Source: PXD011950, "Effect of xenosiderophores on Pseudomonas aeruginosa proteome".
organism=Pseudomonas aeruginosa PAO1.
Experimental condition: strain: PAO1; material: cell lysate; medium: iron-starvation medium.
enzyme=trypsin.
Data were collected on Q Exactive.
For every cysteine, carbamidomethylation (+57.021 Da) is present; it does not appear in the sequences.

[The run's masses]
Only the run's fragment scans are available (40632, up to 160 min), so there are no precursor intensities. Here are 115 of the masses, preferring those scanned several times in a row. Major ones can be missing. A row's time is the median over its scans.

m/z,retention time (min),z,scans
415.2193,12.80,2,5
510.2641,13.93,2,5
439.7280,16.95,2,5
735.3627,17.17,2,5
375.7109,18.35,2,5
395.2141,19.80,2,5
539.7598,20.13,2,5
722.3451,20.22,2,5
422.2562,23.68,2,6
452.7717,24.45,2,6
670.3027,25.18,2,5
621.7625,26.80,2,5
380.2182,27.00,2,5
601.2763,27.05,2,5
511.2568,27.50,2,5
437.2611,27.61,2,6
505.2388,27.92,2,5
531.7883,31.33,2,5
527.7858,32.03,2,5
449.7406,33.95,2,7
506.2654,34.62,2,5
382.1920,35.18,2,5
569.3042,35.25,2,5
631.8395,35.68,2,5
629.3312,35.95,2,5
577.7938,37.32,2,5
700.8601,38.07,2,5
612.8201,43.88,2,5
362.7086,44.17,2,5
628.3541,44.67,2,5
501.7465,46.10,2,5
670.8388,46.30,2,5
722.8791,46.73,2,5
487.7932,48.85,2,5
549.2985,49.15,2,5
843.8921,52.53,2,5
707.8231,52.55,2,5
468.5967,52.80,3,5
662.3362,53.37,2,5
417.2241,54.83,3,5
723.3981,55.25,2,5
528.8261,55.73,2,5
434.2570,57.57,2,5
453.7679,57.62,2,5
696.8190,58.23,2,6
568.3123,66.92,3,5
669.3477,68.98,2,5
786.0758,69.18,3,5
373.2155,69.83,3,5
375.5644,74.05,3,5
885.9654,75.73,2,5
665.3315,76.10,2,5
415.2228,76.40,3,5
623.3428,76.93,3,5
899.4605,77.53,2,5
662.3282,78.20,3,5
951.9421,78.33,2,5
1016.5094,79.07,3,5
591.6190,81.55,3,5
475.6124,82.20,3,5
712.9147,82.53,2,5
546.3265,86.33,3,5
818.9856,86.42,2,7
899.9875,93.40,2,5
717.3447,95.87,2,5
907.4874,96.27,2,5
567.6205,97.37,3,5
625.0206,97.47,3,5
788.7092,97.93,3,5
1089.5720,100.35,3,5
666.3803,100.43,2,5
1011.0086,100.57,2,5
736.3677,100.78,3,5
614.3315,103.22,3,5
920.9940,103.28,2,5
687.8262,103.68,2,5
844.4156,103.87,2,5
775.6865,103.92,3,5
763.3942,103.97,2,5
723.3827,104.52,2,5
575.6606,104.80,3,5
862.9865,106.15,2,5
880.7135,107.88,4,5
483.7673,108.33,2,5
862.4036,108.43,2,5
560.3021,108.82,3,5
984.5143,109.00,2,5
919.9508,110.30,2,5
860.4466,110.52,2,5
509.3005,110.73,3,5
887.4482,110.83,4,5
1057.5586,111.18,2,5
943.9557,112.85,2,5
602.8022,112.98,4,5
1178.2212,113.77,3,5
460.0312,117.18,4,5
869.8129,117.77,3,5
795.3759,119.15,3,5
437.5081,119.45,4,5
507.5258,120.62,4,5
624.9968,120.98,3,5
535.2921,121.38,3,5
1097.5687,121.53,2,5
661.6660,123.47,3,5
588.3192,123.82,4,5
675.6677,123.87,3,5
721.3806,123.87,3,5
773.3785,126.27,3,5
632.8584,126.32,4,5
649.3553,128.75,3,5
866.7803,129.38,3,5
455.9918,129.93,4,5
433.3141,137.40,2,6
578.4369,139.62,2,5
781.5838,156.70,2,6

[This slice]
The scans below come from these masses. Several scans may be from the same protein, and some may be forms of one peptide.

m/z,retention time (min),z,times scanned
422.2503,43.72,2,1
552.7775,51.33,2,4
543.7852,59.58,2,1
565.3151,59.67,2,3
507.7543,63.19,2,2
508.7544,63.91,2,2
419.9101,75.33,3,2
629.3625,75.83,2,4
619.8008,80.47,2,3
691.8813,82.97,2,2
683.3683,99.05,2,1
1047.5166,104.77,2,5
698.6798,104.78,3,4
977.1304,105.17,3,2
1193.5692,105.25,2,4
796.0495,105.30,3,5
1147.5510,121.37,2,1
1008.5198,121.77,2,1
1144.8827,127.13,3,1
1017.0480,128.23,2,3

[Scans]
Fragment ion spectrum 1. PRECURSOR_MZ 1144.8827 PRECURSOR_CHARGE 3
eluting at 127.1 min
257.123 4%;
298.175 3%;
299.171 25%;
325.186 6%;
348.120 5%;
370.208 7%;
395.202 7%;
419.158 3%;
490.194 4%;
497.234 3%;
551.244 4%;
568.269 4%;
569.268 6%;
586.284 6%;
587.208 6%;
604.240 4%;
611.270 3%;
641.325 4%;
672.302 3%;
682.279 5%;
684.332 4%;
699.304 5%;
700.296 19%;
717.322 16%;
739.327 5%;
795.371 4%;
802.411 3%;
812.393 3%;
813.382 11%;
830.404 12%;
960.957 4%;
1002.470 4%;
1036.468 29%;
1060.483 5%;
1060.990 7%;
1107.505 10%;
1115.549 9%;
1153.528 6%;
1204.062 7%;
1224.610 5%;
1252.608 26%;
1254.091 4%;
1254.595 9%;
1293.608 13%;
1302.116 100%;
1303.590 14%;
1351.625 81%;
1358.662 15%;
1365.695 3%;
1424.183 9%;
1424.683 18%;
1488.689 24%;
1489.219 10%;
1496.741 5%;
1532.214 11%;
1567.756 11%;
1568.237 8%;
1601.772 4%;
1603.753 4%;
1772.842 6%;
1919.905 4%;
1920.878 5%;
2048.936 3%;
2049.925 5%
Annotation: [(257.12, "internal NAA"), (298.18, "internal PVT"), (299.17, "b(3)"), (348.12, "internal SEM"), (370.21, "b(4)"), (395.20, "y(3)"), (419.16, "internal ASEM"), (568.27, "b(6)-H2O"), (586.28, "b(6)"), (611.27, "y(5)"), (684.33, "internal PVTWAE"), (699.30, "b(7)-H2O"), (700.30, "b(7)-NH3"), (717.32, "b(7)"), (739.33, "y(6)"), (802.41, "a(8)"), (812.39, "b(8)-H2O"), (813.38, "b(8)-NH3"), (830.40, "b(8)"), (1036.47, "y(9)"), (1060.48, "y(19)(2+)"), (1060.99, "y(19)(2+) isotope"), (1107.51, "y(10)"), (1153.53, "y(20)(2+)"), (1204.06, "y(21)(2+)"), (1254.60, "y(11)"), (1293.61, "y(23)-NH3(2+)"), (1302.12, "y(23)(2+)"), (1351.63, "y(12)"), (1358.66, "y(24)(2+)"), (1424.18, "y(25)(2+)"), (1424.68, "y(25)(2+) isotope"), (1488.69, "y(13)"), (1532.21, "y(27)(2+)"), (1567.76, "y(28)(2+)"), (1601.77, "y(14)"), (1772.84, "y(16)"), (1919.91, "y(17)"), (2048.94, "y(18)"), (2049.93, "y(18) isotope")]
Peptide matches:
- LNAASEMIPVTWAEFGNLHPFAPAEQSEGYR (0.99)
Source protein: Glycine dehydrogenase (decarboxylating) 1 (gcvP1, Q9I137)

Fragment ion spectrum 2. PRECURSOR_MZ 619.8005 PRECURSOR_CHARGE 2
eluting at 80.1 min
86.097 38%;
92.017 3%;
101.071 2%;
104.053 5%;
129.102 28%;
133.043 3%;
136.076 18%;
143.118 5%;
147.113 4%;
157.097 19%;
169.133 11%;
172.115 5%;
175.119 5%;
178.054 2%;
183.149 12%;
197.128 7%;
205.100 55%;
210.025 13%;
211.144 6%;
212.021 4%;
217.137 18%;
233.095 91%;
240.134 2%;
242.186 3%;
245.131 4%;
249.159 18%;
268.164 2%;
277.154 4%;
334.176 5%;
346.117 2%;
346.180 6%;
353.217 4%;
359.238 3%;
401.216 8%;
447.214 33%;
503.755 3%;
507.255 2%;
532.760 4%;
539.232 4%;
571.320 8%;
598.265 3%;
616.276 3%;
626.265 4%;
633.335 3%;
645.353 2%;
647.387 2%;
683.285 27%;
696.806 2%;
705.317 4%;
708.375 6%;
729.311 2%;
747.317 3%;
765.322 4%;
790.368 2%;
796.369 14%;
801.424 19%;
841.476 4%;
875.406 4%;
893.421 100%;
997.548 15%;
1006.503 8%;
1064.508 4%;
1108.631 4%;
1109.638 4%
Annotation: [(86.10, "immonium L/I"), (104.05, "immonium M"), (129.10, "y(1)-H2O"), (133.04, "immonium C(cam)"), (147.11, "y(1)"), (183.15, "internal IP-CO"), (205.10, "a(2)"), (211.14, "internal IP"), (217.14, "internal MI-CO"), (233.10, "b(2)"), (245.13, "internal MI"), (268.16, "internal PLG"), (346.18, "b(3)"), (447.21, "y(8)(2+)"), (503.76, "y(9)(2+)"), (539.23, "y(4)"), (616.28, "internal PLGSCT"), (626.27, "y(5)"), (683.29, "y(6)"), (796.37, "y(7)"), (875.41, "y(8)-H2O"), (893.42, "y(8)"), (1006.50, "y(9)")]
Peptide matches:
- TMIPLGSCTMK (0.99)
Source protein: Glycine dehydrogenase (decarboxylating) 1 (gcvP1, Q9I137)
Apparently also in the isolation window: YIGICGQGPSDHPDLAR/3 at m/z 619.30, with y(1) 175.12, b(2) 277.15, b(3) 334.18, y(3) 359.24, y(5) 571.32, y(6) 708.38, y(10) 1064.51

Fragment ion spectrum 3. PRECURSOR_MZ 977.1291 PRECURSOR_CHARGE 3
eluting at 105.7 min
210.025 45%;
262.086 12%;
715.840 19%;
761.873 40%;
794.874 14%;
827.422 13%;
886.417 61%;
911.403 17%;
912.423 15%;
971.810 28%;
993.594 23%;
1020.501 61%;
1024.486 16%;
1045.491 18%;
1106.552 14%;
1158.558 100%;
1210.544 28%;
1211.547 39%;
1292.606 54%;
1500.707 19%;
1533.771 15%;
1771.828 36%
Annotation: [(886.42, "y(18)(2+)"), (1020.50, "y(10)"), (1158.56, "b(10)"), (1292.61, "y(13)"), (1500.71, "b(14)"), (1771.83, "y(18)")]
Peptide matches:
- GDSQRDICLIPSSAHGTNPATASMVGMR (0.60)
Source protein: Glycine dehydrogenase (decarboxylating) 1 (gcvP1, Q9I137), if the peptide is right

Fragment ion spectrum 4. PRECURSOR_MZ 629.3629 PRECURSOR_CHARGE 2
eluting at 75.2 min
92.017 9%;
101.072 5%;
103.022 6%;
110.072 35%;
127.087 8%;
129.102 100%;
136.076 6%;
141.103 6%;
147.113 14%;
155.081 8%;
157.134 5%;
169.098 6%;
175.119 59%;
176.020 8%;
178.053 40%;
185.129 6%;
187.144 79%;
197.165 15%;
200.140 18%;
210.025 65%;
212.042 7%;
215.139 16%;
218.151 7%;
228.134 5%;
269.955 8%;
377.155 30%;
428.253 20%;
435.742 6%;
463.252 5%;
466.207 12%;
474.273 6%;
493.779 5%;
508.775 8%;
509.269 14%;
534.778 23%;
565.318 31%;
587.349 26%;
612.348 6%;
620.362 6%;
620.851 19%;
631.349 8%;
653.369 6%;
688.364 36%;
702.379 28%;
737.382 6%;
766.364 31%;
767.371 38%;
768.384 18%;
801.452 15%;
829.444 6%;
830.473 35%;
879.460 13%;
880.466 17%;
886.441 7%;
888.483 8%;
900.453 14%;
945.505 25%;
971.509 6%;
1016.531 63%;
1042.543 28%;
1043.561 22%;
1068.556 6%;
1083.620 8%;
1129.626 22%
Annotation: [(175.12, "y(1)"), (428.25, "b(4)"), (474.27, "y(4)"), (508.78, "y(9)(2+)"), (565.32, "y(10)(2+)"), (587.35, "y(5)"), (620.36, "p-H2O(2+)"), (620.85, "p-NH3(2+)"), (653.37, "b(6)-H2O"), (702.38, "y(6)"), (830.47, "y(7)"), (945.51, "y(8)"), (1016.53, "y(9)"), (1083.62, "b(10)"), (1129.63, "y(10)")]
Peptide matches:
- KLADKDLALDR (0.99)
Source protein: Glycine dehydrogenase (decarboxylating) 1 (gcvP1, Q9I137)
Apparently also in the isolation window: TIGPSLGADNIAK/2 at m/z 628.85, with y(1) 147.11, b(2) 215.14, y(2) 218.15, y(6) 631.35, y(7) 688.36, y(8) 801.45, y(9) 888.48

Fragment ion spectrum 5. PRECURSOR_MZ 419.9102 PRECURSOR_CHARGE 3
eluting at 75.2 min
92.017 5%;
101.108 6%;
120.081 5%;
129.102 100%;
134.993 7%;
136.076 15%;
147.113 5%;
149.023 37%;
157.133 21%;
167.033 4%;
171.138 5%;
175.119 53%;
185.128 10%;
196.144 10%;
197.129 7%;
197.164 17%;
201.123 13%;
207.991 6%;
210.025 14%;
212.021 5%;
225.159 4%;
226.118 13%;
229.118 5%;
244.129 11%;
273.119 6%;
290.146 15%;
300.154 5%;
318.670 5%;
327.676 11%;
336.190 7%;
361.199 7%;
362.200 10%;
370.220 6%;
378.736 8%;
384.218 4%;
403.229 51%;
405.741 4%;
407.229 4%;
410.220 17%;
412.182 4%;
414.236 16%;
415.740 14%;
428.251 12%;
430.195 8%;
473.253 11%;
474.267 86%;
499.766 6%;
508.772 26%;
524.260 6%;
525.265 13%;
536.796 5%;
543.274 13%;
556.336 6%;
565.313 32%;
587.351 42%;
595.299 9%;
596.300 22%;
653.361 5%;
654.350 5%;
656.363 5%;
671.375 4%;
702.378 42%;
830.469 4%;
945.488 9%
Same neutral mass as scan 4, in a different charge state and at about the same time. Shared peaks include that scan's b(4), y(1), y(4), y(5), y(6), y(7), y(9)(2+) and y(10)(2+).
Annotation: [(101.11, "a(1)"), (157.13, "internal LA-CO"), (175.12, "y(1)"), (185.13, "internal LA"), (201.12, "internal DL-CO"), (225.16, "b(2)-NH3"), (229.12, "internal DL"), (244.13, "internal DK"), (273.12, "y(2)-NH3"), (290.15, "y(2)"), (300.15, "internal LAD"), (327.68, "b(6)-NH3(2+)"), (336.19, "b(6)(2+)"), (384.22, "b(7)-NH3(2+)"), (403.23, "y(3)"), (407.23, "y(7)-NH3(2+)"), (414.24, "p-NH3(3+)"), (415.74, "y(7)(2+)"), (428.25, "b(4)"), (430.20, "internal ADKD"), (473.25, "y(8)(2+)"), (474.27, "y(4)"), (499.77, "y(9)-H2O(2+)"), (508.77, "y(9)(2+)"), (565.31, "y(10)(2+)"), (587.35, "y(5)"), (653.36, "b(6)-H2O"), (654.35, "b(6)-NH3"), (671.38, "b(6)"), (702.38, "y(6)"), (830.47, "y(7)")]
Peptide matches:
- KLADKDLALDR (0.99)
Source protein: Glycine dehydrogenase (decarboxylating) 1 (gcvP1, Q9I137)

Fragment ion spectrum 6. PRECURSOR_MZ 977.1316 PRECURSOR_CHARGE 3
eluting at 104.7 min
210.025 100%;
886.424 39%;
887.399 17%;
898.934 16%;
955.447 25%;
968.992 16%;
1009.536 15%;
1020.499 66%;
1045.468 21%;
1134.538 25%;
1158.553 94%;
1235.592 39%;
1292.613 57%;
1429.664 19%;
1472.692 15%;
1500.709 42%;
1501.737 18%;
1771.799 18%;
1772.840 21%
Annotation: [(886.42, "y(18)(2+)"), (955.45, "b(18)(2+)"), (1020.50, "y(10)"), (1045.47, "b(9)"), (1134.54, "y(11)"), (1158.55, "b(10)"), (1235.59, "y(12)"), (1292.61, "y(13)"), (1429.66, "b(13)"), (1500.71, "b(14)"), (1771.80, "y(18)")]
Peptide matches:
- GDSQRDICLIPSSAHGTNPATASMVGMR (0.90)
Source protein: Glycine dehydrogenase (decarboxylating) 1 (gcvP1, Q9I137)

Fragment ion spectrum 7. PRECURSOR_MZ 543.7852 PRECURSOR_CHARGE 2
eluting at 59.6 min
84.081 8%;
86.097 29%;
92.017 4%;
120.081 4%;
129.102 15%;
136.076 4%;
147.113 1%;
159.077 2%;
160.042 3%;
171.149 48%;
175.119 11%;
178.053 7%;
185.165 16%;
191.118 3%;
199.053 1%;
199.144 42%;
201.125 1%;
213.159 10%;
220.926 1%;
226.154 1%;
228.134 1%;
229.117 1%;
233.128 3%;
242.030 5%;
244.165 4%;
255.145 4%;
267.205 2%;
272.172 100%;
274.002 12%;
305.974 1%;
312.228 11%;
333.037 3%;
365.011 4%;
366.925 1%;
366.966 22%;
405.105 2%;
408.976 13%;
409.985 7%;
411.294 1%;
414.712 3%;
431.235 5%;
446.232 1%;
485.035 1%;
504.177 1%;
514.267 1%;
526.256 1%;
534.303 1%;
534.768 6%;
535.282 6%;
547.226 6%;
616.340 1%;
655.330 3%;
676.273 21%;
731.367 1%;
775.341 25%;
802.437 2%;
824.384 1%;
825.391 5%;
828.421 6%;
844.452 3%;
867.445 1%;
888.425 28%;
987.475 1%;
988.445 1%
Annotation: [(86.10, "immonium L/I"), (171.15, "a(2)"), (175.12, "y(1)"), (185.17, "internal VI-CO"), (199.14, "b(2)"), (201.13, "internal VE-CO"), (213.16, "internal VI"), (229.12, "internal VE"), (255.15, "y(2)-NH3"), (272.17, "y(2)"), (312.23, "b(3)"), (405.11, "internal ECD"), (411.29, "b(4)"), (504.18, "internal VECD"), (547.23, "y(4)"), (676.27, "y(5)"), (775.34, "y(6)"), (888.43, "y(7)")]
Peptide matches:
- VVIVECDPR (0.99)
Source protein: a variant or close relative of Glycine dehydrogenase (decarboxylating) 1 (gcvP1, Q9I137)

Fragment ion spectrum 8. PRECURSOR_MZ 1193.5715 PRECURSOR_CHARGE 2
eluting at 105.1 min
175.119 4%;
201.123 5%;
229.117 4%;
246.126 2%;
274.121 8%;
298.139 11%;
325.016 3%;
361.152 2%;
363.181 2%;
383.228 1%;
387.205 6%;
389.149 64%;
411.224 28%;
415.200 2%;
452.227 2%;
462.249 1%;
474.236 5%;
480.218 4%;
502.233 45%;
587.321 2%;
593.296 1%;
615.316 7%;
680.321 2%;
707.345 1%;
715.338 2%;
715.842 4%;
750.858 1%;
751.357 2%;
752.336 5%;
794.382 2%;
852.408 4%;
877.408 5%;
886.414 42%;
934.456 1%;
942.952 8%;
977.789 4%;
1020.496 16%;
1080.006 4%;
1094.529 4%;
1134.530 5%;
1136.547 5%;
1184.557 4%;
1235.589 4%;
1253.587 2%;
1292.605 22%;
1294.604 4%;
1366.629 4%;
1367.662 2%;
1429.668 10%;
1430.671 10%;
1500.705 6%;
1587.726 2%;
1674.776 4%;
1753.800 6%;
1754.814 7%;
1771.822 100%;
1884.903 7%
Relative to scan 6, this peptide measures about 543.24 Da lighter. The peaks in common include scan 6's y(10), y(11), y(12), y(13), y(18) and y(18)(2+). Moved by the same mass: scan 6's b(9) to 502.23 (b(4) here), b(10) to 615.32 (b(5) here).
Annotation: [(175.12, "y(1)"), (201.12, "a(2)"), (229.12, "b(2)"), (246.13, "internal IC-CO"), (274.12, "internal IC"), (361.15, "a(3)"), (363.18, "y(3)"), (387.21, "internal ICL"), (389.15, "b(3)"), (462.25, "y(4)"), (474.24, "a(4)"), (480.22, "internal PSSAH"), (502.23, "b(4)"), (587.32, "a(5)"), (593.30, "y(5)"), (615.32, "b(5)"), (680.32, "y(6)"), (715.34, "y(14)(2+)"), (750.86, "y(15)(2+)"), (751.36, "y(7)"), (852.41, "y(8)"), (877.41, "y(18)-H2O(2+)"), (886.41, "y(18)(2+)"), (942.95, "y(19)(2+)"), (1020.50, "y(10)"), (1094.53, "b(10)"), (1134.53, "y(11)"), (1184.56, "p-H2O(2+)"), (1235.59, "y(12)"), (1292.61, "y(13)"), (1366.63, "b(13)"), (1429.67, "y(14)"), (1430.67, "y(14) isotope"), (1500.71, "y(15)"), (1587.73, "y(16)"), (1674.78, "y(17)"), (1753.80, "y(18)-H2O"), (1754.81, "y(18)-H2O isotope"), (1771.82, "y(18)"), (1884.90, "y(19)")]
Peptide matches:
- DICLIPSSAHGTNPATASMVGMR (0.99)
Source protein: Glycine dehydrogenase (decarboxylating) 1 (gcvP1, Q9I137)

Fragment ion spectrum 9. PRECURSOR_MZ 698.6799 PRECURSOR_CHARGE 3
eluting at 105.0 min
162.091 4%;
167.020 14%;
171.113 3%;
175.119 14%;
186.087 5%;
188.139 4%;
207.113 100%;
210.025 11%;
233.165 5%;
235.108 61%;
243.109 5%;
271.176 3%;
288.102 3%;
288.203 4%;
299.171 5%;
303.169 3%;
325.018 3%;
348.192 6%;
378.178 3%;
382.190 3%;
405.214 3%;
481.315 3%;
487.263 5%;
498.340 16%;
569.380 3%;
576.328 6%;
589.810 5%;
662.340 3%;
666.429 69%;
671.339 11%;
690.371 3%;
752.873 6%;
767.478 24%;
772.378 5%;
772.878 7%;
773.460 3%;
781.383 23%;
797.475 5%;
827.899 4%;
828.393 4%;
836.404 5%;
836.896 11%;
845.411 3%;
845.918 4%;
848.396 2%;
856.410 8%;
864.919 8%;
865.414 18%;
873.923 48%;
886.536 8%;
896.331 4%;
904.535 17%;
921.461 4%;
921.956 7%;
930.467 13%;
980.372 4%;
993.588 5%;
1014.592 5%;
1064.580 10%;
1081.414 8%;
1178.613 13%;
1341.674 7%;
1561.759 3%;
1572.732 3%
Annotation: [(171.11, "internal IG"), (175.12, "y(1)"), (186.09, "internal GQ"), (207.11, "a(2)"), (235.11, "b(2)"), (243.11, "internal GQG"), (271.18, "y(2)-NH3"), (288.20, "y(2)"), (299.17, "internal IGQ"), (348.19, "b(3)"), (405.21, "b(4)"), (481.32, "y(4)-NH3"), (498.34, "y(4)"), (569.38, "y(5)"), (589.81, "y(10)(2+)"), (662.34, "y(11)-H2O(2+)"), (666.43, "y(6)"), (671.34, "y(11)(2+)"), (752.87, "y(12)(2+)"), (767.48, "y(7)"), (772.38, "y(13)-H2O(2+)"), (772.88, "y(13)-H2O(2+) isotope"), (781.38, "y(13)(2+)"), (836.40, "y(14)-H2O(2+)"), (836.90, "y(14)-NH3(2+)"), (845.41, "y(14)(2+)"), (845.92, "y(14)(2+) isotope"), (864.92, "y(15)-H2O(2+)"), (865.41, "y(15)-NH3(2+)"), (873.92, "y(15)(2+)"), (904.54, "y(8)"), (921.46, "y(16)-H2O(2+)"), (921.96, "y(16)-NH3(2+)"), (930.47, "y(16)(2+)"), (1178.61, "y(10)"), (1341.67, "y(11)"), (1561.76, "y(13)")]
Peptide matches:
- SFIGQGYYNCHTPAPILR (0.99)
Source protein: Glycine dehydrogenase (decarboxylating) 1 (gcvP1, Q9I137)

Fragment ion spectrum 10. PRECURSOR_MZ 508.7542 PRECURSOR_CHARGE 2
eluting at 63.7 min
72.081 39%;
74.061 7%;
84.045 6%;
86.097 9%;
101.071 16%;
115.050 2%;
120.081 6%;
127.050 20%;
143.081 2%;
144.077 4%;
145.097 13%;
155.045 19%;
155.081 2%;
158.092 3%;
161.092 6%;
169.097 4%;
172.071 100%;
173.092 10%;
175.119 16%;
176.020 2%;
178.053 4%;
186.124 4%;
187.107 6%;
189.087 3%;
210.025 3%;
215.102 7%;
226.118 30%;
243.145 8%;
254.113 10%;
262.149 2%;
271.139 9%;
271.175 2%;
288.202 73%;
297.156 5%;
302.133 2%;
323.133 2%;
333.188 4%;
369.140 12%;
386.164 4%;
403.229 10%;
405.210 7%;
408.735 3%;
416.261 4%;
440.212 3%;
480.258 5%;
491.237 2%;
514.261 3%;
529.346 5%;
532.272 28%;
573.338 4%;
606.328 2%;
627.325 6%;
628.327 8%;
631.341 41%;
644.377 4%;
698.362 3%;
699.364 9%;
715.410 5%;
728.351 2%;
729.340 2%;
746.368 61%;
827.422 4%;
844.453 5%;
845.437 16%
Annotation: [(72.08, "immonium V"), (84.05, "immonium E-H2O"), (86.10, "immonium L/I"), (144.08, "a(2)"), (155.05, "b(2)-NH3"), (158.09, "y(1)-NH3"), (172.07, "b(2)"), (175.12, "y(1)"), (187.11, "internal VD-CO"), (215.10, "internal VD"), (243.15, "a(3)"), (254.11, "b(3)-NH3"), (271.14, "b(3)"), (271.18, "y(2)-NH3"), (288.20, "y(2)"), (369.14, "b(4)-NH3"), (386.16, "b(4)"), (403.23, "y(3)"), (514.26, "y(4)-H2O"), (532.27, "y(4)"), (631.34, "y(5)"), (728.35, "y(6)-H2O"), (729.34, "y(6)-NH3"), (746.37, "y(6)"), (827.42, "y(7)-H2O"), (845.44, "y(7)")]
Peptide matches:
- GNVDVEDLR (0.99)
Source protein: Glycine dehydrogenase (decarboxylating) 1 (gcvP1, Q9I137)
Apparently also in the isolation window: TSQAFFASR/2 at m/z 507.75, with b(2) 189.09, y(2) 262.15, y(3) 333.19, y(4) 480.26, y(5) 627.33, y(6) 698.36

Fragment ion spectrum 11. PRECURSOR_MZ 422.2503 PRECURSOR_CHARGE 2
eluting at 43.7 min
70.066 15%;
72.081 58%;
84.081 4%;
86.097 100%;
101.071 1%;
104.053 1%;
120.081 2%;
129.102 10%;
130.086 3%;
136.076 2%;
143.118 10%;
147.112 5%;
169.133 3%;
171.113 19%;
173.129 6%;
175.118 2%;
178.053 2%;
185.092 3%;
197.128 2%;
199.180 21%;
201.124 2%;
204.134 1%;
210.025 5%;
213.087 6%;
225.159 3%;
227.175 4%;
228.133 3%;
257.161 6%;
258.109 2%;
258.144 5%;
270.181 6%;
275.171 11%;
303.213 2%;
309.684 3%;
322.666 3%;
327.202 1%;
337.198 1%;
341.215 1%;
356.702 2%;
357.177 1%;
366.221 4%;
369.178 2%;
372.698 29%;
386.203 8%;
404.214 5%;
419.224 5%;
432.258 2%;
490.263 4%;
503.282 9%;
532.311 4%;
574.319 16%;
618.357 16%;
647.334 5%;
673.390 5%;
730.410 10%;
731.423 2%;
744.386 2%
Annotation: [(72.08, "immonium V"), (84.08, "immonium K-NH3"), (86.10, "immonium L/I"), (101.07, "immonium Q"), (129.10, "y(1)-H2O"), (130.09, "y(1)-NH3"), (143.12, "a(2)"), (147.11, "y(1)"), (171.11, "b(2)"), (228.13, "internal GVA"), (257.16, "y(2)-H2O"), (258.11, "internal EQ"), (258.14, "y(2)-NH3"), (270.18, "b(3)"), (275.17, "y(2)"), (327.20, "internal GVAV"), (337.20, "y(6)(2+)"), (341.22, "b(4)"), (356.70, "y(7)-H2O(2+)"), (357.18, "internal VEQ"), (386.20, "y(3)-H2O"), (404.21, "y(3)"), (503.28, "y(4)"), (574.32, "y(5)"), (673.39, "y(6)"), (730.41, "y(7)")]
Peptide matches:
- LGVAVEQK (0.99)
Source protein: Glycine dehydrogenase (decarboxylating) 1 (gcvP1, Q9I137)

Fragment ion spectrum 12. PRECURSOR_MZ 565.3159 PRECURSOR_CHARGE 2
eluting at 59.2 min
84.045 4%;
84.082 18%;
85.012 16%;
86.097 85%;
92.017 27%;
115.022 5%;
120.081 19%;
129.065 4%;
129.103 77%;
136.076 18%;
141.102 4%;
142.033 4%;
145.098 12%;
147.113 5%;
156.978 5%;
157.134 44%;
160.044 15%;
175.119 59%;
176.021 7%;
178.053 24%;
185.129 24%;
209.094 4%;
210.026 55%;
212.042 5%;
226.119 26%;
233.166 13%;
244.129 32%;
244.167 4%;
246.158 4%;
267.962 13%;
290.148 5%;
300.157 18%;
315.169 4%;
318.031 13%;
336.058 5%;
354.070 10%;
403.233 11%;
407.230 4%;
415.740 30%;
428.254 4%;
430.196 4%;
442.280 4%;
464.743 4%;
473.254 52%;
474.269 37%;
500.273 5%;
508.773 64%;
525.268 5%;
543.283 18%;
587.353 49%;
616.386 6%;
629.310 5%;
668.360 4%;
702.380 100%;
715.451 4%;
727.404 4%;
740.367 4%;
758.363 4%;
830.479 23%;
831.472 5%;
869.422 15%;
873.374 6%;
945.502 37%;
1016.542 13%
Compared with scan 5, this peptide measures about 128.09 Da lighter. Recurring here: that scan's y(3), y(4), y(5), y(6), y(7), y(7)(2+), y(8)(2+) and y(9)(2+). Moved by the same mass: that scan's b(4) to 300.16 (b(3) here), b(6) to 543.28 (b(5) here).
Annotation: [(84.08, "immonium K-NH3"), (86.10, "immonium L/I"), (157.13, "a(2)"), (175.12, "y(1)"), (185.13, "b(2)"), (244.13, "internal DK"), (290.15, "y(2)"), (300.16, "b(3)"), (315.17, "internal ADK"), (403.23, "y(3)"), (407.23, "y(7)-NH3(2+)"), (415.74, "y(7)(2+)"), (428.25, "b(4)"), (430.20, "internal ADKD"), (464.74, "y(8)-NH3(2+)"), (473.25, "y(8)(2+)"), (474.27, "y(4)"), (508.77, "y(9)(2+)"), (525.27, "b(5)-H2O"), (543.28, "b(5)"), (587.35, "y(5)"), (702.38, "y(6)"), (727.40, "b(7)"), (830.48, "y(7)"), (945.50, "y(8)"), (1016.54, "y(9)")]
Peptide matches:
- LADKDLALDR (0.99)
Source protein: Glycine dehydrogenase (decarboxylating) 1 (gcvP1, Q9I137)

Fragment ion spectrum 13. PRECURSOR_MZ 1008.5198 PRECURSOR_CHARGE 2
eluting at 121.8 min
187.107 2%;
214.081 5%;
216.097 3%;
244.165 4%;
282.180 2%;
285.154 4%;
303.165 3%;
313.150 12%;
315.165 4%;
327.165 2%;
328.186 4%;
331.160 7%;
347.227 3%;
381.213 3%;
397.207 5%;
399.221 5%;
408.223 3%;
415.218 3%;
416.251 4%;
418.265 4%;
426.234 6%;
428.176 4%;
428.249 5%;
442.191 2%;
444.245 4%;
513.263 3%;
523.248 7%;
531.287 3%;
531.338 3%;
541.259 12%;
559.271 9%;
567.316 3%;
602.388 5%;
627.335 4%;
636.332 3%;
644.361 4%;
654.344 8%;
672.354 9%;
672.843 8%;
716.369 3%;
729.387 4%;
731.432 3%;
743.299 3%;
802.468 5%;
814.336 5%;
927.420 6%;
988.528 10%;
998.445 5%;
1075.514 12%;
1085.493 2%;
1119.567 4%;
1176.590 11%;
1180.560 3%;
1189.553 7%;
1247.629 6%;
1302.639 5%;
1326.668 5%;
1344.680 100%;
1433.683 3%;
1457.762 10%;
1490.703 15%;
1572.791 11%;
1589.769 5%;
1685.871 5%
Annotation: [(187.11, "internal SV"), (214.08, "b(3)-H2O"), (282.18, "internal LPA"), (303.17, "a(4)"), (313.15, "b(4)-H2O"), (328.19, "internal VLD"), (331.16, "b(4)"), (347.23, "y(3)"), (397.21, "internal DLPA"), (415.22, "internal SVLD"), (416.25, "a(5)"), (418.27, "y(4)"), (426.23, "b(5)-H2O"), (444.25, "b(5)"), (541.26, "b(6)-H2O"), (559.27, "b(6)"), (602.39, "y(6)"), (644.36, "a(7)"), (654.34, "b(7)-H2O"), (672.35, "b(7)"), (672.84, "y(14)(2+)"), (729.39, "y(15)(2+)"), (731.43, "y(7)"), (802.47, "y(8)"), (988.53, "y(10)"), (1119.57, "y(11)"), (1176.59, "y(12)"), (1247.63, "y(13)"), (1326.67, "y(14)-H2O"), (1344.68, "y(14)"), (1457.76, "y(15)"), (1572.79, "y(16)"), (1685.87, "y(17)")]
Peptide matches:
- GSSVLDLPAGMGEAEALASLK (0.99)
Source protein: Glycine dehydrogenase (decarboxylating) 1 (gcvP1, Q9I137)

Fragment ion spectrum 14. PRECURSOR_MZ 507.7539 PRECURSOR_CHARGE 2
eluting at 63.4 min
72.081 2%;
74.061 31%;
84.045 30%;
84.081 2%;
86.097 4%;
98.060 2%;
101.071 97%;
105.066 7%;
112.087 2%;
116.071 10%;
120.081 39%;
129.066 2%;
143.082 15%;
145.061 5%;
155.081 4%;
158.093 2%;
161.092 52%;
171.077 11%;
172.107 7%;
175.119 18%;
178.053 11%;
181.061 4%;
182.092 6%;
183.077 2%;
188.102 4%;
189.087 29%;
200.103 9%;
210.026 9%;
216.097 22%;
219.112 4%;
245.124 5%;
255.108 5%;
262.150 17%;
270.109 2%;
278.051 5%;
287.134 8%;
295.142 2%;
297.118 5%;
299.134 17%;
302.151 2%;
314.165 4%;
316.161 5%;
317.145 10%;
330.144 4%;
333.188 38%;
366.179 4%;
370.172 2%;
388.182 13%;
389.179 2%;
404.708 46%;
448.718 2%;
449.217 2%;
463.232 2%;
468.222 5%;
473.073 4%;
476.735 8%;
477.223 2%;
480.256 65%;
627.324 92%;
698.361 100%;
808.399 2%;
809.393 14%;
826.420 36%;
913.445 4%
Annotation: [(74.06, "a(1)"), (84.05, "immonium Q-NH3"), (101.07, "immonium Q"), (112.09, "immonium R-NH3"), (120.08, "immonium F"), (158.09, "y(1)-NH3"), (161.09, "a(2)"), (171.08, "b(2)-H2O"), (172.11, "internal QA-CO"), (175.12, "y(1)"), (188.10, "internal SQ-CO"), (189.09, "b(2)"), (200.10, "internal QA"), (216.10, "internal SQ"), (219.11, "internal AF"), (245.12, "y(2)-NH3"), (262.15, "y(2)"), (287.13, "internal SQA"), (295.14, "internal FF"), (299.13, "b(3)-H2O"), (314.17, "y(5)(2+)"), (316.16, "y(3)-NH3"), (317.15, "b(3)"), (333.19, "y(3)"), (366.18, "internal AFF"), (370.17, "b(4)-H2O"), (388.18, "b(4)"), (404.71, "y(7)-H2O(2+)"), (448.72, "y(8)-NH3(2+)"), (449.22, "y(8)-NH3(2+) isotope"), (463.23, "y(4)-NH3"), (480.26, "y(4)"), (627.32, "y(5)"), (698.36, "y(6)"), (809.39, "y(7)-NH3"), (826.42, "y(7)"), (913.45, "y(8)")]
Peptide matches:
- TSQAFFASR (0.99)
Source protein: Glycine dehydrogenase (decarboxylating) 1 (gcvP1, Q9I137)

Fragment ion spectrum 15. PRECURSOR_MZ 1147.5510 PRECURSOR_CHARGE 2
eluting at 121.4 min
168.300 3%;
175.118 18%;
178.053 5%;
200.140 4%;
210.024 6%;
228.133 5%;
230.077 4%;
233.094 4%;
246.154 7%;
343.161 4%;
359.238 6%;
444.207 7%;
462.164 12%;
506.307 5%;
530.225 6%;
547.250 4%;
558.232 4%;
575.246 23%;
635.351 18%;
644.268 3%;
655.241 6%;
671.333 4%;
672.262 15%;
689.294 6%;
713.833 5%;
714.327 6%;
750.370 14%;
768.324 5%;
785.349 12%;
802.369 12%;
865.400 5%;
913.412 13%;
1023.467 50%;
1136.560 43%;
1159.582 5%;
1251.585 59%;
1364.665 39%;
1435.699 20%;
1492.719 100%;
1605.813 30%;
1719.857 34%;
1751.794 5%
Annotation: [(175.12, "y(1)"), (200.14, "internal NL-CO"), (228.13, "internal NL"), (230.08, "internal DN"), (233.09, "b(2)"), (246.15, "y(2)"), (343.16, "internal DNL"), (359.24, "y(3)"), (444.21, "internal TDNL"), (462.16, "b(4)"), (506.31, "y(4)"), (547.25, "a(5)"), (558.23, "b(5)-NH3"), (575.25, "b(5)"), (635.35, "y(5)"), (672.26, "b(6)-NH3"), (689.29, "b(6)"), (750.37, "y(6)"), (785.35, "b(7)-NH3"), (802.37, "b(7)"), (865.40, "y(7)"), (913.41, "b(9)-NH3"), (1023.47, "y(9)"), (1136.56, "y(10)"), (1251.59, "y(11)"), (1364.67, "y(12)"), (1435.70, "y(13)"), (1492.72, "y(14)"), (1605.81, "y(15)"), (1719.86, "y(16)")]
Peptide matches:
- MTDNLNLGAIDLGTDDEFIAR (0.99)
Source protein: Glycine dehydrogenase (decarboxylating) 1 (gcvP1, Q9I137)

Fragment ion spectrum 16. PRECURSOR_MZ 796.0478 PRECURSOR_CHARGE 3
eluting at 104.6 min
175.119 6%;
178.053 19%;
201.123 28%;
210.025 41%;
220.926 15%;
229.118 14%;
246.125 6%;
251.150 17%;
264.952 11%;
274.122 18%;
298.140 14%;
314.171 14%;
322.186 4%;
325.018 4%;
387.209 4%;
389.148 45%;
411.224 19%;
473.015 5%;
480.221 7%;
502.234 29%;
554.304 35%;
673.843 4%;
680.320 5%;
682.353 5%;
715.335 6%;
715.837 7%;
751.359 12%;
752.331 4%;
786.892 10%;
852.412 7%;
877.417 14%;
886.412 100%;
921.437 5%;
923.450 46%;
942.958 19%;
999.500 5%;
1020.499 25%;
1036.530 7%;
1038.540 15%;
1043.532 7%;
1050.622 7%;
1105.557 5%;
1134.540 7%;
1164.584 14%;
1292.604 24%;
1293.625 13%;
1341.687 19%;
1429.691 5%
The same neutral mass as scan 8, in a different charge state and at about the same time. Shared peaks include scan 8's y(7), y(8), y(10), y(11), y(13), y(14)(2+), y(18)(2+) and y(19)(2+).
Annotation: [(175.12, "y(1)"), (201.12, "a(2)"), (229.12, "b(2)"), (246.13, "internal IC-CO"), (274.12, "internal IC"), (387.21, "internal ICL"), (389.15, "b(3)"), (480.22, "internal PSSAH"), (502.23, "b(4)"), (680.32, "y(6)"), (715.34, "y(14)(2+)"), (715.84, "y(14)(2+) isotope"), (751.36, "y(7)"), (852.41, "y(8)"), (877.42, "y(18)-H2O(2+)"), (886.41, "y(18)(2+)"), (923.45, "y(9)"), (942.96, "y(19)(2+)"), (999.50, "y(20)(2+)"), (1020.50, "y(10)"), (1134.54, "y(11)"), (1292.60, "y(13)")]
Peptide matches:
- DICLIPSSAHGTNPATASMVGMR (0.99)
Source protein: Glycine dehydrogenase (decarboxylating) 1 (gcvP1, Q9I137)

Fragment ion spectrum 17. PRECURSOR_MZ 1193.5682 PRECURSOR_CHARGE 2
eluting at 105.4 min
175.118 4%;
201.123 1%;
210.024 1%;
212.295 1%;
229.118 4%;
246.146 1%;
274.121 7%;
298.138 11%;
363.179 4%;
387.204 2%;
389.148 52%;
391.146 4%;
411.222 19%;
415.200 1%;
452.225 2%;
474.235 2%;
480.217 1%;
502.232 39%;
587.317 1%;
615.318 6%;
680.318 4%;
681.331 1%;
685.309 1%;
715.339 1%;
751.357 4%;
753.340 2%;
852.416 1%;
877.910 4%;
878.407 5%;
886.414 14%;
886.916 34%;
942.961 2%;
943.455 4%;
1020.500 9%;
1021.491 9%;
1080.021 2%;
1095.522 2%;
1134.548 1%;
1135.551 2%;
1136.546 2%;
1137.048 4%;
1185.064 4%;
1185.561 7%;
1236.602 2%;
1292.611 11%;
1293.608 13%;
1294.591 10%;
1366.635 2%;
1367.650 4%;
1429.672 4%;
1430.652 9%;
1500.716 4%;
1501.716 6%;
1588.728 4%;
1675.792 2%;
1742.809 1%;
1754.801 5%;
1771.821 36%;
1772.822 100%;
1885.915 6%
Same neutral mass as scan 16, at another charge. Recurring here: that scan's y(7), y(8), y(10), y(11), y(13), y(14)(2+), y(18)(2+) and y(19)(2+).
Annotation: [(175.12, "y(1)"), (201.12, "a(2)"), (229.12, "b(2)"), (274.12, "internal IC"), (363.18, "y(3)"), (387.20, "internal ICL"), (389.15, "b(3)"), (474.24, "a(4)"), (480.22, "internal PSSAH"), (502.23, "b(4)"), (615.32, "b(5)"), (680.32, "y(6)"), (715.34, "y(14)(2+)"), (751.36, "y(7)"), (852.42, "y(8)"), (877.91, "y(18)-NH3(2+)"), (878.41, "y(18)-NH3(2+) isotope"), (886.41, "y(18)(2+)"), (942.96, "y(19)(2+)"), (1020.50, "y(10)"), (1134.55, "y(11)"), (1185.06, "p-NH3(2+)"), (1185.56, "p-NH3(2+) isotope"), (1292.61, "y(13)"), (1293.61, "y(13) isotope"), (1366.64, "b(13)"), (1429.67, "y(14)"), (1500.72, "y(15)"), (1501.72, "y(15) isotope"), (1754.80, "y(18)-NH3"), (1771.82, "y(18)")]
Peptide matches:
- DICLIPSSAHGTNPATASMVGMR (0.99)
Source protein: Glycine dehydrogenase (decarboxylating) 1 (gcvP1, Q9I137)

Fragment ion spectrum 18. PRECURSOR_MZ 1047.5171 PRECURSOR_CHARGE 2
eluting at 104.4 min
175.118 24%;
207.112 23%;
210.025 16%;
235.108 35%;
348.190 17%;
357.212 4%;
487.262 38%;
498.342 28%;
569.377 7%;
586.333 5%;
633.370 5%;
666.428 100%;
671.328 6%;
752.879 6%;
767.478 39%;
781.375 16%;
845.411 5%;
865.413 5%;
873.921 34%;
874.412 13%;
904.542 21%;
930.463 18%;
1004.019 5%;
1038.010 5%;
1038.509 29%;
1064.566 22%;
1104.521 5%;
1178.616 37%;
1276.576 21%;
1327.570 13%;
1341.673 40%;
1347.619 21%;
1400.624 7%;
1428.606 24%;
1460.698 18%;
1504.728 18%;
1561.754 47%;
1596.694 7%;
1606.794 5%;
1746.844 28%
Same neutral mass as scan 9, in a different charge state. Recurring here: that scan's y(11), y(11)(2+), y(12)(2+), y(13), y(13)(2+), y(14)(2+), y(15)(2+) and y(16)(2+).
Annotation: [(175.12, "y(1)"), (207.11, "a(2)"), (235.11, "b(2)"), (348.19, "b(3)"), (498.34, "y(4)"), (569.38, "y(5)"), (666.43, "y(6)"), (671.33, "y(11)(2+)"), (752.88, "y(12)(2+)"), (767.48, "y(7)"), (781.38, "y(13)(2+)"), (845.41, "y(14)(2+)"), (865.41, "y(15)-NH3(2+)"), (873.92, "y(15)(2+)"), (904.54, "y(8)"), (930.46, "y(16)(2+)"), (1004.02, "y(17)(2+)"), (1038.51, "p-H2O(2+)"), (1064.57, "y(9)"), (1178.62, "y(10)"), (1327.57, "b(11)"), (1341.67, "y(11)"), (1428.61, "b(12)"), (1504.73, "y(12)"), (1561.75, "y(13)"), (1596.69, "b(14)"), (1746.84, "y(15)")]
Peptide matches:
- SFIGQGYYNCHTPAPILR (0.99)
Source protein: Glycine dehydrogenase (decarboxylating) 1 (gcvP1, Q9I137)

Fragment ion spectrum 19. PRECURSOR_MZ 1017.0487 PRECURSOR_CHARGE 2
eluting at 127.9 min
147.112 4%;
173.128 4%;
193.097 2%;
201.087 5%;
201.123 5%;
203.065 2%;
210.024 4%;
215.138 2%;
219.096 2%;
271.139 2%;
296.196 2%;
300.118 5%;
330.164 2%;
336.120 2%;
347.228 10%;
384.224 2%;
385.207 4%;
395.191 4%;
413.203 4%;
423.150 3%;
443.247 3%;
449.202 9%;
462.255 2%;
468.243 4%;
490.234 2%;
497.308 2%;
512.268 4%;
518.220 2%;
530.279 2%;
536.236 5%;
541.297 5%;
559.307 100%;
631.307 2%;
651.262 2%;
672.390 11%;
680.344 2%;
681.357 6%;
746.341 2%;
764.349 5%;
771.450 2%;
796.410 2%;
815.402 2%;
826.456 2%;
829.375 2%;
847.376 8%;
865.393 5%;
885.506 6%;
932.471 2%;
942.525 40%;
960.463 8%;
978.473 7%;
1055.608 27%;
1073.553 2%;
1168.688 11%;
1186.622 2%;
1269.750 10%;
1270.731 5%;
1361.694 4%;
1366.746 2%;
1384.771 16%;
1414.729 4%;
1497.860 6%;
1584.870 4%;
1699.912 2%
Annotation: [(147.11, "y(1)"), (173.13, "internal SL-CO"), (201.12, "internal SL"), (203.07, "internal DS"), (215.14, "internal TL"), (271.14, "internal GNV"), (300.12, "internal PDS"), (330.16, "internal LDT"), (336.12, "internal GYD"), (347.23, "y(3)"), (384.22, "internal IGNV"), (413.20, "internal IPDS"), (423.15, "internal GYDS"), (443.25, "internal LDTL"), (449.20, "b(4)"), (462.26, "y(4)"), (518.22, "b(5)-H2O"), (536.24, "b(5)"), (541.30, "y(5)-H2O"), (559.31, "y(5)"), (631.31, "b(6)-H2O"), (672.39, "y(6)"), (746.34, "b(7)-H2O"), (764.35, "b(7)"), (771.45, "y(7)"), (847.38, "b(8)-H2O"), (865.39, "b(8)"), (885.51, "y(8)"), (942.53, "y(9)"), (960.46, "b(9)-H2O"), (978.47, "b(9)"), (1055.61, "y(10)"), (1073.55, "b(10)-H2O"), (1168.69, "y(11)"), (1269.75, "y(12)"), (1361.69, "b(13)"), (1366.75, "y(13)-H2O"), (1384.77, "y(13)"), (1497.86, "y(14)"), (1584.87, "y(15)"), (1699.91, "y(16)")]
Peptide matches:
- LGYDSLDTLIGNVIPDSIK (0.99)
Source protein: Glycine dehydrogenase (decarboxylating) 1 (gcvP1, Q9I137)

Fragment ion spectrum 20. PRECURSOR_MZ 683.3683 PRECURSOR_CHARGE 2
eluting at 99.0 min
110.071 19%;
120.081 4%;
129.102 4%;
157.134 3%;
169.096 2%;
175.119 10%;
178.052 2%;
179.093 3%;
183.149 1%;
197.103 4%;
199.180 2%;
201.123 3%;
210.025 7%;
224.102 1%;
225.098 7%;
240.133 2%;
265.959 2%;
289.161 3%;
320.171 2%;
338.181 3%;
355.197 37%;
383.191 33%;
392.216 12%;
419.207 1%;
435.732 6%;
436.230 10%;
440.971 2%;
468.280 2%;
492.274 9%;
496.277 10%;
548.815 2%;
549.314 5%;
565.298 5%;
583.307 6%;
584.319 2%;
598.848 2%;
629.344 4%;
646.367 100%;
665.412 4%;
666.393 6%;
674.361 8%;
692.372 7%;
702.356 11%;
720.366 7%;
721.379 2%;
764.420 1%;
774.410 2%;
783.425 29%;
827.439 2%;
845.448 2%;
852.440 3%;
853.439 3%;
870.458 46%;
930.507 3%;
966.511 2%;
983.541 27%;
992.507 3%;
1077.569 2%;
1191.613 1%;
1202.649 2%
Annotation: [(110.07, "immonium H"), (120.08, "immonium F"), (175.12, "y(1)"), (197.10, "internal SH-CO"), (201.12, "internal LS"), (225.10, "internal SH"), (289.16, "y(2)"), (320.17, "internal LSH-H2O"), (338.18, "internal LSH"), (355.20, "a(4)"), (383.19, "b(4)"), (392.22, "y(6)(2+)"), (419.21, "y(3)-NH3"), (435.73, "y(7)(2+)"), (436.23, "y(3)"), (468.28, "a(5)"), (492.27, "y(8)(2+)"), (496.28, "b(5)"), (548.82, "y(9)(2+)"), (549.31, "y(4)"), (565.30, "b(6)-H2O"), (583.31, "b(6)"), (629.34, "y(5)-NH3"), (646.37, "y(5)"), (674.36, "p-H2O(2+)"), (692.37, "a(7)"), (702.36, "b(7)-H2O"), (720.37, "b(7)"), (783.43, "y(6)"), (852.44, "y(7)-H2O"), (853.44, "y(7)-H2O isotope"), (870.46, "y(7)"), (930.51, "b(9)"), (966.51, "y(8)-NH3"), (983.54, "y(8)"), (1077.57, "b(10)"), (1191.61, "b(11)")]
Peptide matches:
- [Gln->pyro-Glu]-QSAILSHPIFNR (0.99)
Source protein: Glycine dehydrogenase (decarboxylating) 1 (gcvP1, Q9I137)

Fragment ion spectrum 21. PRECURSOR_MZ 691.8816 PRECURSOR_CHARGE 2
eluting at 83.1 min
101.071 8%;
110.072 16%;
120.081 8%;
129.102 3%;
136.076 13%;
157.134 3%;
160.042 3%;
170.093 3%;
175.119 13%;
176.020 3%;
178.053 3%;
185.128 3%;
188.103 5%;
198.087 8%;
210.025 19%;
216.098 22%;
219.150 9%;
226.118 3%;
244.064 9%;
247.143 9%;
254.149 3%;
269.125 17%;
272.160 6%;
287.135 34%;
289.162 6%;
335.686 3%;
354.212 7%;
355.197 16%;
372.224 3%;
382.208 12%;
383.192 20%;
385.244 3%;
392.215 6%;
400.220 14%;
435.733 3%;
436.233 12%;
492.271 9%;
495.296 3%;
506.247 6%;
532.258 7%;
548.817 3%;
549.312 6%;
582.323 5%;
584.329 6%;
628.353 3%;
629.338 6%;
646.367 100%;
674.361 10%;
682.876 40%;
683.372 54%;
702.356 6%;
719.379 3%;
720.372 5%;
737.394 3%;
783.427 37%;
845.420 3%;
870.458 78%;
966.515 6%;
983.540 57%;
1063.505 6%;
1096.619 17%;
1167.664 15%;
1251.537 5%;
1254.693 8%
Against scan 20, this peptide measures about 17.03 Da heavier. Recurring here: that scan's y(5), y(6), y(6)(2+), y(7), y(7)(2+), y(8), y(8)(2+) and y(9)(2+). Moved by the same mass: scan 20's b(4) to 400.22, b(7) to 737.39.
Annotation: [(101.07, "a(1)"), (110.07, "immonium H"), (120.08, "immonium F"), (157.13, "internal AI-CO"), (175.12, "y(1)"), (185.13, "internal AI"), (188.10, "a(2)"), (198.09, "b(2)-H2O"), (216.10, "b(2)"), (254.15, "internal SAI-H2O"), (269.13, "b(3)-H2O"), (272.16, "internal SAI"), (287.14, "b(3)"), (289.16, "y(2)"), (372.22, "a(4)"), (382.21, "b(4)-H2O"), (383.19, "b(4)-NH3"), (385.24, "internal SAIL"), (392.22, "y(6)(2+)"), (400.22, "b(4)"), (435.73, "y(7)(2+)"), (436.23, "y(3)"), (492.27, "y(8)(2+)"), (495.30, "b(5)-H2O"), (548.82, "y(9)(2+)"), (549.31, "y(4)"), (582.32, "b(6)-H2O"), (629.34, "y(5)-NH3"), (646.37, "y(5)"), (682.88, "p-H2O(2+)"), (683.37, "p-NH3(2+)"), (719.38, "b(7)-H2O"), (720.37, "b(7)-NH3"), (737.39, "b(7)"), (783.43, "y(6)"), (870.46, "y(7)"), (966.52, "y(8)-NH3"), (983.54, "y(8)"), (1096.62, "y(9)"), (1167.66, "y(10)"), (1254.69, "y(11)")]
Peptide matches:
- QSAILSHPIFNR (0.99)
Source protein: Glycine dehydrogenase (decarboxylating) 1 (gcvP1, Q9I137)

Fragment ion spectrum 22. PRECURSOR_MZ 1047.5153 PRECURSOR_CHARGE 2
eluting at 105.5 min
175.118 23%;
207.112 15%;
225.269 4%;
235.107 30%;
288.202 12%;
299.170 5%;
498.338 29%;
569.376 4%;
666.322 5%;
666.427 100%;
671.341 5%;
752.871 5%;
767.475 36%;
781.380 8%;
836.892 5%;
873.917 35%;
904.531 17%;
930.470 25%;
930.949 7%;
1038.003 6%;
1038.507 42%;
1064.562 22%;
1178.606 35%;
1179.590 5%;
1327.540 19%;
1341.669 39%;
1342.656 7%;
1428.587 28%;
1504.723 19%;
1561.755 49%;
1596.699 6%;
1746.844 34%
Same neutral mass as scan 9, at another charge. The peaks in common include that scan's y(10), y(11), y(11)(2+), y(12)(2+), y(13), y(13)(2+), y(15)(2+) and y(16)(2+).
Annotation: [(175.12, "y(1)"), (207.11, "a(2)"), (235.11, "b(2)"), (288.20, "y(2)"), (299.17, "internal IGQ"), (498.34, "y(4)"), (569.38, "y(5)"), (666.43, "y(6)"), (671.34, "y(11)(2+)"), (752.87, "y(12)(2+)"), (767.48, "y(7)"), (781.38, "y(13)(2+)"), (836.89, "y(14)-NH3(2+)"), (873.92, "y(15)(2+)"), (904.53, "y(8)"), (930.47, "y(16)(2+)"), (1038.51, "p-H2O(2+)"), (1064.56, "y(9)"), (1178.61, "y(10)"), (1327.54, "b(11)"), (1341.67, "y(11)"), (1428.59, "b(12)"), (1504.72, "y(12)"), (1561.76, "y(13)"), (1596.70, "b(14)"), (1746.84, "y(15)")]
Peptide matches:
- SFIGQGYYNCHTPAPILR (0.99)
Source protein: Glycine dehydrogenase (decarboxylating) 1 (gcvP1, Q9I137)

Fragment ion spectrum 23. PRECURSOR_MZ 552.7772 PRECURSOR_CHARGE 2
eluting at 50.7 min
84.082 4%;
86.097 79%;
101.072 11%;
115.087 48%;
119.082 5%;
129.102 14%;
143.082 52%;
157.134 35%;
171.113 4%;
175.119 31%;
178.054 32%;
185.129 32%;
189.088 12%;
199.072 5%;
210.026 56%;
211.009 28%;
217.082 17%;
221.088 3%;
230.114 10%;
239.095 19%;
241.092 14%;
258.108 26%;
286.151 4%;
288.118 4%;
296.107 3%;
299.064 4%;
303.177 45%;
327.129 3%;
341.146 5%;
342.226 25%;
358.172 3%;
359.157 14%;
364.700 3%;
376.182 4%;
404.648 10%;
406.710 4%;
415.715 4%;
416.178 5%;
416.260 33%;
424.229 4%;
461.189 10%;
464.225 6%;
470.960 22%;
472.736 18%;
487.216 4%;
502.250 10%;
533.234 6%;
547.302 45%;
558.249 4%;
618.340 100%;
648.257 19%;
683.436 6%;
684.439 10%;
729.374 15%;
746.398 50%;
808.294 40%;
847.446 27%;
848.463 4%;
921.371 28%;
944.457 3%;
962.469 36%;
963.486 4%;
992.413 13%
Annotation: [(86.10, "immonium L/I"), (101.07, "immonium Q"), (115.09, "a(2)"), (143.08, "b(2)"), (175.12, "y(1)"), (189.09, "internal DT-CO"), (199.07, "internal DT-H2O"), (217.08, "internal DT"), (230.11, "a(3)"), (258.11, "b(3)"), (286.15, "y(2)-NH3"), (288.12, "internal ADT"), (303.18, "y(2)"), (341.15, "b(4)-H2O"), (359.16, "b(4)"), (415.72, "y(7)-NH3(2+)"), (416.18, "internal ADTQ"), (416.26, "y(3)"), (424.23, "y(7)(2+)"), (472.74, "y(8)-H2O(2+)"), (487.22, "b(5)"), (547.30, "y(4)"), (558.25, "b(6)"), (618.34, "y(5)"), (729.37, "y(6)-NH3"), (746.40, "y(6)"), (847.45, "y(7)"), (944.46, "y(8)-H2O"), (962.47, "y(8)")]
Peptide matches:
- AADTQAMLQR (0.99)
Source protein: Glycine dehydrogenase (decarboxylating) 1 (gcvP1, Q9I137)
Apparently also in the isolation window: IALCDDDQR/2 at m/z 553.25, with b(2) 185.13, y(4) 533.23, y(5) 648.26, y(6) 808.29, y(7) 921.37, y(8) 992.41

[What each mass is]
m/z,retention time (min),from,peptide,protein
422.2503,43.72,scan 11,LGVAVEQK,gcvP1
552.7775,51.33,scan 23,AADTQAMLQR,gcvP1
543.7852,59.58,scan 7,VVIVECDPR,a variant or close relative of gcvP1
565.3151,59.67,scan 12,LADKDLALDR,gcvP1
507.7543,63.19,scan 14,TSQAFFASR,gcvP1
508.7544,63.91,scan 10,GNVDVEDLR,gcvP1
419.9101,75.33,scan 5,KLADKDLALDR,gcvP1
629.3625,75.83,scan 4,KLADKDLALDR,gcvP1
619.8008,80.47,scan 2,TMIPLGSCTMK,gcvP1
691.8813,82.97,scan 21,QSAILSHPIFNR,gcvP1
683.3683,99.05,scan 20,[Gln->pyro-Glu]-QSAILSHPIFNR,gcvP1
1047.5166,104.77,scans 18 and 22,SFIGQGYYNCHTPAPILR,gcvP1
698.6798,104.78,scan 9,SFIGQGYYNCHTPAPILR,gcvP1
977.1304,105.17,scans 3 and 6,GDSQRDICLIPSSAHGTNPATASMVGMR,gcvP1
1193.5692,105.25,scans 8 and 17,DICLIPSSAHGTNPATASMVGMR,gcvP1
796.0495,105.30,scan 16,DICLIPSSAHGTNPATASMVGMR,gcvP1
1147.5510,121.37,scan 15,MTDNLNLGAIDLGTDDEFIAR,gcvP1
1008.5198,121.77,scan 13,GSSVLDLPAGMGEAEALASLK,gcvP1
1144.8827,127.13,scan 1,LNAASEMIPVTWAEFGNLHPFAPAEQSEGYR,gcvP1
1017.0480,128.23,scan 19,LGYDSLDTLIGNVIPDSIK,gcvP1

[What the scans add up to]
- Scans 1, 2, 4, 5, 6, 7, 8, 9, 10, 11, 12, 13, 14, 15, 16, 17, 18, 19, 20, 21, 22 and 23: 16 peptides of Glycine dehydrogenase (decarboxylating) 1 (gcvP1, Q9I137) or of its close relatives. Scan 3 may belong here too.